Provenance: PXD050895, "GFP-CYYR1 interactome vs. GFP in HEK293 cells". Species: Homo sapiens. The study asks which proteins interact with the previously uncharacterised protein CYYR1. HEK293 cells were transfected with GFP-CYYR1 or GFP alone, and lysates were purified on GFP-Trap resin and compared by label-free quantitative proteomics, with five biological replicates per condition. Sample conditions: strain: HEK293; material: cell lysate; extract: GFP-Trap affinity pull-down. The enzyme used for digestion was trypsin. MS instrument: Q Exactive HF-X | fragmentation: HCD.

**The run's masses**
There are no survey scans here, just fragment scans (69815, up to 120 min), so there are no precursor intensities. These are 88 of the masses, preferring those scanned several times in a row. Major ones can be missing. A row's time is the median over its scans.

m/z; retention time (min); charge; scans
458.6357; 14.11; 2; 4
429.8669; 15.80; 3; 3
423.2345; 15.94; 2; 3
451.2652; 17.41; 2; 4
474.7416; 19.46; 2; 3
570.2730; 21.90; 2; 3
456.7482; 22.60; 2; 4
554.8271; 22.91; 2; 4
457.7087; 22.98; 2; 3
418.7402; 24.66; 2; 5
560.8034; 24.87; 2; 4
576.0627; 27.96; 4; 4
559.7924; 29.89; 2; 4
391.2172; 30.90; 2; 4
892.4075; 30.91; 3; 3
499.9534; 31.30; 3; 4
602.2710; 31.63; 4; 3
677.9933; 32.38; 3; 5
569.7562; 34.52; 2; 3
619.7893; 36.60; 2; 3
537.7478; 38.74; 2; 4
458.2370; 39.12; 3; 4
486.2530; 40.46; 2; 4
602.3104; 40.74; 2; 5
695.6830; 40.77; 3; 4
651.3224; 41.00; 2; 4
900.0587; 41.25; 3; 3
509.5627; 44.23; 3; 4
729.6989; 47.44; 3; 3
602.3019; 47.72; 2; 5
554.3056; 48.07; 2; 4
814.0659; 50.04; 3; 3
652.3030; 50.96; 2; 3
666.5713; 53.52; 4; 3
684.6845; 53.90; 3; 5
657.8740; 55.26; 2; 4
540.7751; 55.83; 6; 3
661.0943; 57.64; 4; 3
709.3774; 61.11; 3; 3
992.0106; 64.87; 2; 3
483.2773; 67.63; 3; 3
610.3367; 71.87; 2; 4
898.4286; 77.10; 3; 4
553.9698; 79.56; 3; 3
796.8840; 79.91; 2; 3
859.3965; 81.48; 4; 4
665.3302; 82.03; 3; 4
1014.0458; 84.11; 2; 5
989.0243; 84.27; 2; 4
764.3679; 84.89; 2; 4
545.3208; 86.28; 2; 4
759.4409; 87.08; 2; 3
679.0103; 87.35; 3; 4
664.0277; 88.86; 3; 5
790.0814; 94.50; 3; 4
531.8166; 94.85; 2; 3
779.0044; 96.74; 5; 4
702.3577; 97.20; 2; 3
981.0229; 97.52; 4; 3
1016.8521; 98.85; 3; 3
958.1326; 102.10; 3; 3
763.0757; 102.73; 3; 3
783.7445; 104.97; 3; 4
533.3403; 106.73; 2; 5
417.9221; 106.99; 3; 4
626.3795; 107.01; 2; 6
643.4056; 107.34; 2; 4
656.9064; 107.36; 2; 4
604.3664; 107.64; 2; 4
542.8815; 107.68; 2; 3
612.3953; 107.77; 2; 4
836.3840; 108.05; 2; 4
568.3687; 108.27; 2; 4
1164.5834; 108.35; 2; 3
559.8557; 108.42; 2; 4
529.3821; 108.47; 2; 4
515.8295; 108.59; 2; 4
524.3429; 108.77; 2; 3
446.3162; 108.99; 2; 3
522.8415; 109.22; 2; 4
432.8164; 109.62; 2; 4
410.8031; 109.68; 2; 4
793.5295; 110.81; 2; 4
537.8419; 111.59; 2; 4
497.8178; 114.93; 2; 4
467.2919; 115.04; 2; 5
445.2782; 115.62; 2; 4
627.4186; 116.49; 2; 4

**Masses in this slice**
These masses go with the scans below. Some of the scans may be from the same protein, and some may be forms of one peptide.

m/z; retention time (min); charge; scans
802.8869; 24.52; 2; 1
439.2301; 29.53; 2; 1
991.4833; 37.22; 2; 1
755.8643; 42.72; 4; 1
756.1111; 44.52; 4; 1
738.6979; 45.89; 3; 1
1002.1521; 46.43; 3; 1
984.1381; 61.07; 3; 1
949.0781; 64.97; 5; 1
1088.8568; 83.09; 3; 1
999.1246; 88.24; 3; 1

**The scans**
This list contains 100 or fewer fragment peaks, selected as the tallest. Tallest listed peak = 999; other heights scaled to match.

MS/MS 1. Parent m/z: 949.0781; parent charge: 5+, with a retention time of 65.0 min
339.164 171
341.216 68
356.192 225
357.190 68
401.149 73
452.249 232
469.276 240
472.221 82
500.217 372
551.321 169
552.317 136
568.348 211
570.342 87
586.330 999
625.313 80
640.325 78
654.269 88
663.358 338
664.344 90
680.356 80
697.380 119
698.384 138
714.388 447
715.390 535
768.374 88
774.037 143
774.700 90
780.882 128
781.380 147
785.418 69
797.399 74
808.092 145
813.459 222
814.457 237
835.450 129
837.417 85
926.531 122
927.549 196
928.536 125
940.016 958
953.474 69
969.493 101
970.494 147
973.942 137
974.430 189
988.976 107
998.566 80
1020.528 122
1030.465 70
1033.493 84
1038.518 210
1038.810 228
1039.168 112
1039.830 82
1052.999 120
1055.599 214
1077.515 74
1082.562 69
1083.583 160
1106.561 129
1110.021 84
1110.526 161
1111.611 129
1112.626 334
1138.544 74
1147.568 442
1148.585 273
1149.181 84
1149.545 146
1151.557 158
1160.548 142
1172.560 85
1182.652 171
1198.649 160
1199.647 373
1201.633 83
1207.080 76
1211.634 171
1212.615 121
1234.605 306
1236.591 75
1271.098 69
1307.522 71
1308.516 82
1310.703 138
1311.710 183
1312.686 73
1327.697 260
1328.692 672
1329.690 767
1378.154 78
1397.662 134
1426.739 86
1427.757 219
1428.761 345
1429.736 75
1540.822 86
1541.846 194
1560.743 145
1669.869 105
Peptide matches: no peptide assigned

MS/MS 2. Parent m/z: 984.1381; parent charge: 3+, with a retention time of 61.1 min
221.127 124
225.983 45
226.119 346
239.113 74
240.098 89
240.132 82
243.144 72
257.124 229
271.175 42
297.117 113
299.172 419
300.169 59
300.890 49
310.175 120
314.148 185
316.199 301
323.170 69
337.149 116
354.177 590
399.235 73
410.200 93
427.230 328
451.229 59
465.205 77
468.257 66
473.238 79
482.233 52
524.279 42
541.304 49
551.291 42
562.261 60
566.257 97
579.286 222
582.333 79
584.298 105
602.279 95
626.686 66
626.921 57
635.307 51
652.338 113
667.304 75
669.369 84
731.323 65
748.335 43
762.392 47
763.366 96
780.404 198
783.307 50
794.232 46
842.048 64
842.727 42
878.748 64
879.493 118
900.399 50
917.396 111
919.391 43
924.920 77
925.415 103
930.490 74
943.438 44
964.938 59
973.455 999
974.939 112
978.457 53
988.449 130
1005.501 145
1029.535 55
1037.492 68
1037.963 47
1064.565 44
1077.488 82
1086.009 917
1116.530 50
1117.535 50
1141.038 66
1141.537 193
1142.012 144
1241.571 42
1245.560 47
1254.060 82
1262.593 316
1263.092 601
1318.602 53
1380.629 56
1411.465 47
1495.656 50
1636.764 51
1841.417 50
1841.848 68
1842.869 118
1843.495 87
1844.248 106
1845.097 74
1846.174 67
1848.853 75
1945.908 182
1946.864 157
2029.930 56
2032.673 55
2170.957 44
Peptide matches:
1. IGQQPQQPGAPPQQDYTKAWEEYYK, 99%
Source protein: Far upstream element-binding protein 2 (KHSRP, Q92945)
What each peak is:
310.175 → y2
473.238 → y3
602.279 → y4
731.323 → y5
917.396 → y6
988.449 → y7
1116.530 → y8
1380.629 → y10
1495.656 → y11
748.335 → y11²⁺
1848.853 → y14
924.920 → y14²⁺
1945.908 → y15
973.455 → y15²⁺
1037.492 → y17²⁺
1086.009 → y18²⁺
1262.593 → y21²⁺
299.172 → b3
427.230 → b4
524.279 → b5
652.338 → b6
780.404 → b7
1005.501 → b10
964.938 → y15-NH3²⁺
1077.488 → y18-NH3²⁺
1141.038 → y19-H2O²⁺
1141.537 → y19-NH3²⁺
1254.060 → y21-NH3²⁺
410.200 → b4-NH3
635.307 → b6-NH3
762.392 → b7-H2O
763.366 → b7-NH3
271.175 → a3
399.235 → a4
978.457 → p-NH3³⁺
226.119 → int. QP
257.124 → int. QQ
323.170 → int. PPQ
354.177 → int. QQP
451.229 → int. PQQP
482.233 → int. QQPQ
566.257 → int. PPQQD
579.286 → int. PQQPGA
925.415 → y14²⁺+i
1117.535 → y8+i
1263.092 → y21²⁺+i

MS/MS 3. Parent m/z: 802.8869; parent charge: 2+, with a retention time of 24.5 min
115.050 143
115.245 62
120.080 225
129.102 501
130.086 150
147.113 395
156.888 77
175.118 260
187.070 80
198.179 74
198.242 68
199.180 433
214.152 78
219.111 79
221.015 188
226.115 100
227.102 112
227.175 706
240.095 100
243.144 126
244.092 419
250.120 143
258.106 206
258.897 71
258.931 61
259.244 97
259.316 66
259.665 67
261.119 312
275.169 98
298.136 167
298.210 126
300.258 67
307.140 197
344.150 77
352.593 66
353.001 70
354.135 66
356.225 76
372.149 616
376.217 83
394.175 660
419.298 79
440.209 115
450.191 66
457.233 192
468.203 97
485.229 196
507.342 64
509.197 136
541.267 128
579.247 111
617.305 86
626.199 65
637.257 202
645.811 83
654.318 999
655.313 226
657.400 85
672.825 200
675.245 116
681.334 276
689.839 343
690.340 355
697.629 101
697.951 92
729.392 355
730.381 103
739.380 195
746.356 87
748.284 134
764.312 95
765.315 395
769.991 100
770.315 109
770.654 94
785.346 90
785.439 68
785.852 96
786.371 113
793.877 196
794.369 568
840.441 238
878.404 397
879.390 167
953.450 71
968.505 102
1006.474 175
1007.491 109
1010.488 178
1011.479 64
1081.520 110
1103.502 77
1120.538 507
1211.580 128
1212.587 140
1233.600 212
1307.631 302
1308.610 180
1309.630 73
Peptide matches:
1. GGEQINKIQQDSGCK, 99%
Source protein: Far upstream element-binding protein 2 (KHSRP, Q92945)
What each peak is:
147.113 → y1
250.120 → y2
307.140 → y3
394.175 → y4
509.197 → y5
637.257 → y6
765.315 → y7
878.404 → y8
1006.474 → y9
1120.538 → y10
1233.600 → y11
617.305 → y11²⁺
681.334 → y12²⁺
115.050 → b2
244.092 → b3
372.149 → b4
485.229 → b5
840.441 → b8
968.505 → b9
1211.580 → b11
129.102 → y1-H2O
130.086 → y1-NH3
748.284 → y7-NH3
1103.502 → y10-NH3
672.825 → y12-NH3²⁺
354.135 → b4-H2O
468.203 → b5-NH3
793.877 → p-H2O²⁺
794.369 → p-NH3²⁺
356.225 → int. INK
1212.587 → b11+i

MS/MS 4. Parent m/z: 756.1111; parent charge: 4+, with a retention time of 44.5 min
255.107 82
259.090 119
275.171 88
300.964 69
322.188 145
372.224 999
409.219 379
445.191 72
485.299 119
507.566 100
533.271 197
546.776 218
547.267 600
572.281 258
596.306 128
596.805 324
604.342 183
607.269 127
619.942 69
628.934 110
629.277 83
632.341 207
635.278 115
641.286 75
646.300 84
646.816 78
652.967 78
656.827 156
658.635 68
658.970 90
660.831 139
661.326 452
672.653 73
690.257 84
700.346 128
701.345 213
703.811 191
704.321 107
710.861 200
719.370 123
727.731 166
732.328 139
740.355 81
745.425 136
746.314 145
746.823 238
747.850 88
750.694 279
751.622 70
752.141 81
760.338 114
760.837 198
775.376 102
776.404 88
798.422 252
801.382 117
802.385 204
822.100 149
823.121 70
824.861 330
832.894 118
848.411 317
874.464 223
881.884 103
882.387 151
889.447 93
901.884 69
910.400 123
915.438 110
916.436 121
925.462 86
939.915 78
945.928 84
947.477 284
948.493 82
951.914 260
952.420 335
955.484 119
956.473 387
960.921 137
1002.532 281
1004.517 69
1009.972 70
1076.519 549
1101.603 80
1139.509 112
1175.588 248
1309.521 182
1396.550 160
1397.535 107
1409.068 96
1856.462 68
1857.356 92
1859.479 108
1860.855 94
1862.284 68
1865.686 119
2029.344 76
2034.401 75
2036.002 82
Peptide matches:
1. GRGGPPGQFHDNAN(deam)GGQNGTVQEIM(ox)IPAGK, 95%
Source protein: Far upstream element-binding protein 2 (KHSRP, Q92945)
What each peak is:
275.171 → y3
372.224 → y4
485.299 → y5
632.341 → y6
745.425 → y7
874.464 → y8
1002.532 → y9
1101.603 → y10
646.300 → b13²⁺
703.811 → b14²⁺
732.328 → b15²⁺
760.837 → b16²⁺
507.566 → b16³⁺
824.861 → b17²⁺
881.884 → b18²⁺
910.400 → b19²⁺
607.269 → b19³⁺
960.921 → b20²⁺
916.436 → b27³⁺
901.884 → b19-NH3²⁺
951.914 → b20-H2O²⁺
952.420 → b20-NH3²⁺
751.622 → p-H2O⁴⁺
882.387 → b18²⁺+i

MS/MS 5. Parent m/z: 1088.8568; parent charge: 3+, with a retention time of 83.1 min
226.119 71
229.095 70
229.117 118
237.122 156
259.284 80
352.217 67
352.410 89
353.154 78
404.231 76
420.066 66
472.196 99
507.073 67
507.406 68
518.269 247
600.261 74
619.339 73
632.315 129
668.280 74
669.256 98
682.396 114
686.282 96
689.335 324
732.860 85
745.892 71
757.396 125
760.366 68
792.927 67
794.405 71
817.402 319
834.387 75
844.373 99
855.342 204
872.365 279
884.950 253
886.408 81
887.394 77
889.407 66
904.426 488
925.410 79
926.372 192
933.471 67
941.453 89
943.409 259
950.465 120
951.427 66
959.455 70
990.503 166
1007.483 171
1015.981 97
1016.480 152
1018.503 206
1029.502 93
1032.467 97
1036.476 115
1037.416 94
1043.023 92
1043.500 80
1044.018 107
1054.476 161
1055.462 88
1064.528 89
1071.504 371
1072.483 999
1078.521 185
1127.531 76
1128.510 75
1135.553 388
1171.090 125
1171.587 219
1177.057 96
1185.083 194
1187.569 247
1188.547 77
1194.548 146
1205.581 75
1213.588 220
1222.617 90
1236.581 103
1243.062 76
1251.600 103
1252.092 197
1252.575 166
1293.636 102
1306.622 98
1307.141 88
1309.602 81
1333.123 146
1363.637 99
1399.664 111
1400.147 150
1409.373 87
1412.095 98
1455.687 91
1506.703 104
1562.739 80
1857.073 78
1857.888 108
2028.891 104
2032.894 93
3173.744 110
Peptide matches:
1. LRISPDRVYINYYDMNAANVGWNNSTFA, 90%
Source protein: Macrophage migration inhibitory factor (MIF, P14174)
What each peak is:
237.122 → y2
1251.600 → y12
682.396 → b6
745.892 → b12²⁺
884.950 → b14²⁺
950.465 → b15²⁺
1007.483 → b16²⁺
1043.023 → b17²⁺
1078.521 → b18²⁺
1135.553 → b19²⁺
1185.083 → b20²⁺
1213.588 → b21²⁺
1306.622 → b22²⁺
1363.637 → b23²⁺
941.453 → b15-H2O²⁺
1455.687 → b25-NH3²⁺

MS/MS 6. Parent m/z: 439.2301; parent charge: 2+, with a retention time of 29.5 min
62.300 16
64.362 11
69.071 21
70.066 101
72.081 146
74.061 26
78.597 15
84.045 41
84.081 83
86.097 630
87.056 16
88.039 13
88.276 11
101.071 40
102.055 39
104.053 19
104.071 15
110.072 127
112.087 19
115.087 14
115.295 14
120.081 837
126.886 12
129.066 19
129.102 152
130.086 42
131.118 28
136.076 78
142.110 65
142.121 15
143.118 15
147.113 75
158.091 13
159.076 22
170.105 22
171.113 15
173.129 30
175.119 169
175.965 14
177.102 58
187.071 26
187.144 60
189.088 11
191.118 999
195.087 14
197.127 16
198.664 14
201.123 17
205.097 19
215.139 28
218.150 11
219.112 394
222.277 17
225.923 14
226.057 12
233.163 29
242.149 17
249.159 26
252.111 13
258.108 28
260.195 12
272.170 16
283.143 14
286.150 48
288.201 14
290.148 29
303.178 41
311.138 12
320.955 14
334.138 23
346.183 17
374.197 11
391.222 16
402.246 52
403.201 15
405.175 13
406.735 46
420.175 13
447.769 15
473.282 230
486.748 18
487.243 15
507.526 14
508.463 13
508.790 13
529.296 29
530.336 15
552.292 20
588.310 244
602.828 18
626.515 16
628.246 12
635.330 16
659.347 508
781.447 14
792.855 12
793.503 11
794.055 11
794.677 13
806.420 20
Peptide matches:
1. AFADAVQR, 99%
Source protein: Far upstream element-binding protein 2 (KHSRP, Q92945)
What each peak is:
175.119 → y1
303.178 → y2
402.246 → y3
473.282 → y4
588.310 → y5
659.347 → y6
806.420 → y7
219.112 → b2
290.148 → b3
405.175 → b4
158.091 → y1-NH3
286.150 → y2-NH3
191.118 → a2
143.118 → int. AV-CO
159.076 → int. AD-CO
171.113 → int. AV
187.071 → int. AD
258.108 → int. ADA
334.138 → int. FAD
72.081 → imm(V)
84.045 → imm(Q-NH3)
88.039 → imm(D)
101.071 → imm(Q)
112.087 → imm(R-NH3)
120.081 → imm(F)

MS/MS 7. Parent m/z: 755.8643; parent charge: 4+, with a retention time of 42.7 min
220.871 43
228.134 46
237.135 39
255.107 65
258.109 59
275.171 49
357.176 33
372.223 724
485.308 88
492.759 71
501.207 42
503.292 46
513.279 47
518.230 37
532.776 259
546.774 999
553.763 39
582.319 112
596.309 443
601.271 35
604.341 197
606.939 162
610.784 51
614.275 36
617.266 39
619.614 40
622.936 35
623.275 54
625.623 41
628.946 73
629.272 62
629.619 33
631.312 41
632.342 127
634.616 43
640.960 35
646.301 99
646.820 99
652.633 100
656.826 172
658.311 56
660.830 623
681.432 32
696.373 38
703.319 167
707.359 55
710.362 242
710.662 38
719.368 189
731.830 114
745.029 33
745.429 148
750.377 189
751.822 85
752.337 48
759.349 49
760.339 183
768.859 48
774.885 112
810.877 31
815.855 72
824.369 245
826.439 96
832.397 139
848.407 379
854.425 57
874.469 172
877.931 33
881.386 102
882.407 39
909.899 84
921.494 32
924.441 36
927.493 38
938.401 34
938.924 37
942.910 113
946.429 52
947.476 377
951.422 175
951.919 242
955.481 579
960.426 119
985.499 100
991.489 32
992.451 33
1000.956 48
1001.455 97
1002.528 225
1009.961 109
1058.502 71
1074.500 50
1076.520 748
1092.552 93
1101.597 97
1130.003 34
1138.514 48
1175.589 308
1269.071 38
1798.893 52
Relative to scan 4, this peptide measures about 0.99 Da lighter. Recurring here: scan 4's y3, y4, y5, y6, y7, y8, y9 and y10. Moved by the same mass, divided by the ion's charge: that scan's b14²⁺ to 703.319, b15²⁺ to 731.830, b16²⁺ to 760.339, b17²⁺ to 824.369, b18²⁺ to 881.386.
Peptide matches:
1. GRGGPPGQFHDNANGGQNGTVQEIM(ox)IPAGK, 99%
Source protein: Far upstream element-binding protein 2 (KHSRP, Q92945)
What each peak is:
275.171 → y3
372.223 → y4
485.308 → y5
632.342 → y6
745.429 → y7
874.469 → y8
1002.528 → y9
1101.597 → y10
707.359 → b8
854.425 → b9
991.489 → b10
553.763 → b11²⁺
610.784 → b12²⁺
646.301 → b13²⁺
703.319 → b14²⁺
731.830 → b15²⁺
760.339 → b16²⁺
824.369 → b17²⁺
881.386 → b18²⁺
909.899 → b19²⁺
606.939 → b19³⁺
960.426 → b20²⁺
1009.961 → b21²⁺
1138.514 → b23²⁺
759.349 → b23³⁺
681.432 → y7-CH4SO
985.499 → y9-NH3
492.759 → y9-H2O²⁺
751.822 → b16-NH3²⁺
815.855 → b17-NH3²⁺
951.422 → b20-H2O²⁺
951.919 → b20-NH3²⁺
1000.956 → b21-H2O²⁺
1001.455 → b21-NH3²⁺
1130.003 → b23-NH3²⁺
357.176 → int. VQE
518.230 → int. QEIM(ox)
Further peaks fit a co-eluting peptide: LQRDLEAEHVEVEDTTLNR [z=3] - y4 503.292, b4 513.279, y5 604.341, y6 719.368, b7 826.439, y7 848.407, y8 947.476, b8 955.481, y9 1076.520, y10 1175.589

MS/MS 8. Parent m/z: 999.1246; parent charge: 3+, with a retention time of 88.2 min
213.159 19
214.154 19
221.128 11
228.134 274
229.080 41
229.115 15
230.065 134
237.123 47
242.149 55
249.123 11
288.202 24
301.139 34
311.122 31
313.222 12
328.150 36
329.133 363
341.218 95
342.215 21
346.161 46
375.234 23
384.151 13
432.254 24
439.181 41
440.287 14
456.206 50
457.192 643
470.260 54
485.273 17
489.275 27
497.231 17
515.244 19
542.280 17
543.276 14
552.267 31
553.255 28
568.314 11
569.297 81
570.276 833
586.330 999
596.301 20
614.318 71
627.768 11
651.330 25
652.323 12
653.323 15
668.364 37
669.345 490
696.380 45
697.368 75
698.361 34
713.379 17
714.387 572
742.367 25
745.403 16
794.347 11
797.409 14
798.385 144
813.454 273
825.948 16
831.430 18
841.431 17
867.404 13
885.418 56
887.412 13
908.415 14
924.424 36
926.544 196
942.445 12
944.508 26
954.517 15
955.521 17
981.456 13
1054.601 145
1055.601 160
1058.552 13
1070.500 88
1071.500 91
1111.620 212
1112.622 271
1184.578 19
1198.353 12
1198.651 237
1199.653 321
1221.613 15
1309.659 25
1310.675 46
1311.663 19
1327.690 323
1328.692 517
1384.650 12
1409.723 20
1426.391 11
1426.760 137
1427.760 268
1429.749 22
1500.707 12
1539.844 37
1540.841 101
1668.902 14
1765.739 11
Peptide matches:
1. ISPDRVYINYYDMNAANVGWNNSTFA, 90%
Source protein: Macrophage migration inhibitory factor (MIF, P14174)
What each peak is:
237.123 → y2
569.297 → b5
668.364 → b6
831.430 → b7
944.508 → b8
1058.552 → b9
1221.613 → b10
908.415 → b15²⁺
552.267 → b5-NH3
651.330 → b6-NH3

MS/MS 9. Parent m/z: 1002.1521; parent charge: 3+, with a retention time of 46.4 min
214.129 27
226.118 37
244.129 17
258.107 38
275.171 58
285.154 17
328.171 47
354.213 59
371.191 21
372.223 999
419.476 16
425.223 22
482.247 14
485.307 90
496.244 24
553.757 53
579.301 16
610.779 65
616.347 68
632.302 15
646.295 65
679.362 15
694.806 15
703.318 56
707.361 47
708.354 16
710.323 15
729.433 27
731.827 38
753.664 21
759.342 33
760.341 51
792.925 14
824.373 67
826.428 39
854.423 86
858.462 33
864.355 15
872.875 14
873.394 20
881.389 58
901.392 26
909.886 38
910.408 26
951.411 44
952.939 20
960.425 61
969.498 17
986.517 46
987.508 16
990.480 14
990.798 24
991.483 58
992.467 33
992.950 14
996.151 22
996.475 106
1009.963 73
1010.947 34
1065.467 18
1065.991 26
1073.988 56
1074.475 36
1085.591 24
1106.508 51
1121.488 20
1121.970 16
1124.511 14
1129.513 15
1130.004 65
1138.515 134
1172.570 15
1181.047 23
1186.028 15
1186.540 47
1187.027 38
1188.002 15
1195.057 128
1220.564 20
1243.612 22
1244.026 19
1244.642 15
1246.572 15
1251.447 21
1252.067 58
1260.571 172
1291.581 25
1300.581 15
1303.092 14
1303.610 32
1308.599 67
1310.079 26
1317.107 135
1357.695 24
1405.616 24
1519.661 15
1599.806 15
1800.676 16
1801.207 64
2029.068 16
Relative to scan 7, this peptide measures about 15.99 Da lighter. Recurring here: that scan's b17²⁺, b18²⁺, b20²⁺, b21²⁺, b23²⁺, y3, y4 and y5. Moved by the same mass: that scan's y6 to 616.347, y7 to 729.433, y8 to 858.462, y9 to 986.517, y10 to 1085.591.
Peptide matches:
1. GRGGPPGQFHDNANGGQNGTVQEIMIPAGK, 99%
Source protein: Far upstream element-binding protein 2 (KHSRP, Q92945)
What each peak is:
275.171 → y3
372.223 → y4
485.307 → y5
616.347 → y6
729.433 → y7
858.462 → y8
986.517 → y9
1085.591 → y10
1357.695 → y13
679.362 → y13²⁺
1599.806 → y16
214.129 → b2
328.171 → b4
425.223 → b5
579.301 → b7
707.361 → b8
854.423 → b9
991.483 → b10
496.244 → b10²⁺
1106.508 → b11
553.757 → b11²⁺
1220.564 → b12
610.779 → b12²⁺
1291.581 → b13
646.295 → b13²⁺
1405.616 → b14
703.318 → b14²⁺
731.827 → b15²⁺
1519.661 → b16
760.341 → b16²⁺
824.373 → b17²⁺
881.389 → b18²⁺
960.425 → b20²⁺
1009.963 → b21²⁺
1073.988 → b22²⁺
1138.515 → b23²⁺
1195.057 → b24²⁺
1260.571 → b25²⁺
1317.107 → b26²⁺
354.213 → y4-H2O
969.498 → y9-NH3
694.806 → b14-NH3²⁺
872.875 → b18-NH3²⁺
901.392 → b19-NH3²⁺
951.411 → b20-H2O²⁺
1065.467 → b22-NH3²⁺
1129.513 → b23-H2O²⁺
1130.004 → b23-NH3²⁺
1186.028 → b24-H2O²⁺
1186.540 → b24-NH3²⁺
1252.067 → b25-NH3²⁺
1308.599 → b26-NH3²⁺
826.428 → a9
996.151 → p-H2O³⁺
996.475 → p-NH3³⁺
226.118 → int. PAG
258.107 → int. QE
371.191 → int. QEI

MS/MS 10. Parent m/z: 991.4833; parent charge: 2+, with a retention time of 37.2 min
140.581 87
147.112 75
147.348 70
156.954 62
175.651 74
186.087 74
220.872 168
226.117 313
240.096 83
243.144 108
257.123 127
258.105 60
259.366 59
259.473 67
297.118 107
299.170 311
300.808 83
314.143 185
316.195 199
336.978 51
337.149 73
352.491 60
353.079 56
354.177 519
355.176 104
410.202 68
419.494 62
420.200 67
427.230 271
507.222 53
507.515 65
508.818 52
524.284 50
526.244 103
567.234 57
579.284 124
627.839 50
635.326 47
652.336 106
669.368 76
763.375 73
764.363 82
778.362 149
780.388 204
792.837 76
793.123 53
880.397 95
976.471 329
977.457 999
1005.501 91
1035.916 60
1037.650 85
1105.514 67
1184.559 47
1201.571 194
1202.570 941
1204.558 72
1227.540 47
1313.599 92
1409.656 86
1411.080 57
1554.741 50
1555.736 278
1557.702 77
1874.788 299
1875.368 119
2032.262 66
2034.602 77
Compared with scan 2, this peptide measures about 968.44 Da lighter. Shared peaks include that scan's b3, b4, b5, b6, b7 and b10. Moved by the same mass, divided by the ion's charge: that scan's y14 to 880.397 (y7 here), y15 to 977.457 (y8 here), y21²⁺ to 778.362 (y14²⁺ here).
Peptide matches:
1. IGQQPQQPGAPPQQ(deam)DYTK, 55%
2. IGQQPQQPGAPPQ(deam)QDYTK, 45%
The site of the modification is ambiguous.
Source protein: Far upstream element-binding protein 2 (KHSRP, Q92945)
What each peak is (first sequence):
147.112 → y1
526.244 → y4
880.397 → y7
977.457 → y8
1105.514 → y10
1202.570 → y11
1555.736 → y14
778.362 → y14²⁺
299.170 → b3
427.230 → b4
524.284 → b5
652.336 → b6
780.388 → b7
1005.501 → b10
1184.559 → y11-H2O
1313.599 → y12-NH3
410.202 → b4-NH3
635.326 → b6-NH3
763.375 → b7-NH3
1554.741 → b15-NH3
186.087 → int. GQ
226.117 → int. QP
257.123 → int. QQ
258.105 → int. QQ(deam)
314.143 → int. GQQ
354.177 → int. QQP
579.284 → int. PQQPGA

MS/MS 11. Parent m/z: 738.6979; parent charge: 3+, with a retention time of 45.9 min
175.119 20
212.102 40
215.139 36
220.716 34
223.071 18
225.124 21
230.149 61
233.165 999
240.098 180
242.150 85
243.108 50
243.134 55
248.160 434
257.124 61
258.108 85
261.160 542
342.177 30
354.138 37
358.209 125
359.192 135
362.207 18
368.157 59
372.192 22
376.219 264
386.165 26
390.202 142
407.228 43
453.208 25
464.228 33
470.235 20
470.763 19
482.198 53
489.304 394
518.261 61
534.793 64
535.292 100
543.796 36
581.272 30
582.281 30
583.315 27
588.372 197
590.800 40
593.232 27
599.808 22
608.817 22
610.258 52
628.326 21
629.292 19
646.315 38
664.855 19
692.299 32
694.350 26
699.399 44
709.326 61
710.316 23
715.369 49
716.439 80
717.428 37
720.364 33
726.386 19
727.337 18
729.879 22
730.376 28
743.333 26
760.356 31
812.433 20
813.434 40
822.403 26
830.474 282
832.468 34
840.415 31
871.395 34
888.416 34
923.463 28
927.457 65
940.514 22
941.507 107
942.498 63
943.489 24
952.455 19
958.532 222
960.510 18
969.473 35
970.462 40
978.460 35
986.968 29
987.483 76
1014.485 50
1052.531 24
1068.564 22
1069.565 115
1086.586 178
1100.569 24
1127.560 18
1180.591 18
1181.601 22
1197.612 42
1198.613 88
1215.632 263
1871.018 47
Peptide matches:
1. IQQDSGCKVQISPDSGGLPER, 90%
Source protein: Far upstream element-binding protein 2 (KHSRP, Q92945)
What each peak is:
175.119 → y1
715.369 → y7
927.457 → y9
464.228 → y9²⁺
1014.485 → y10
1127.560 → y11
628.326 → y12²⁺
986.968 → y19²⁺
242.150 → b2
629.292 → b6
822.403 → b16²⁺
978.460 → y19-NH3²⁺
225.124 → b2-NH3
Further peaks fit a co-eluting peptide: FLEQQNQVLQTK [z=2] - y2 248.160, b2 261.160, y3 376.219, b3 390.202, y4 489.304, b4 518.261, y5 588.372, y7 830.474, b7 888.416, y8 958.532, y9 1086.586, b9 1100.569, y10 1215.632

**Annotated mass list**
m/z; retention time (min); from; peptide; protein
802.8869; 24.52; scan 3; GGEQINKIQQDSGCK; KHSRP
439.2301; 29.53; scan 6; AFADAVQR; KHSRP
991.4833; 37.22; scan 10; IGQQPQQPGAPPQQ(deam)DYTK (site uncertain); KHSRP
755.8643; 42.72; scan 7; GRGGPPGQFHDNANGGQNGTVQEIM(ox)IPAGK; KHSRP
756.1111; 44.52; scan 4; GRGGPPGQFHDNAN(deam)GGQNGTVQEIM(ox)IPAGK; KHSRP
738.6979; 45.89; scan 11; IQQDSGCKVQISPDSGGLPER; KHSRP
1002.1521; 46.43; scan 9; GRGGPPGQFHDNANGGQNGTVQEIMIPAGK; KHSRP
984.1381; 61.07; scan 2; IGQQPQQPGAPPQQDYTKAWEEYYK; KHSRP
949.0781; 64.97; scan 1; unassigned; -
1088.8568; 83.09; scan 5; LRISPDRVYINYYDMNAANVGWNNSTFA; MIF
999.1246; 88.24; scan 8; ISPDRVYINYYDMNAANVGWNNSTFA; MIF

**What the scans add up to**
- Scans 2, 3, 4, 6, 7, 9, 10 and 11: 6 peptides of Far upstream element-binding protein 2 (KHSRP, Q92945). These scans cover residues 73-80, 163-190, 215-244 and 629-653 of its 711 residues.
- Scans 5 and 8: 2 peptides of Macrophage migration inhibitory factor (MIF, P14174). These scans cover residues 88-115 of its 115 residues.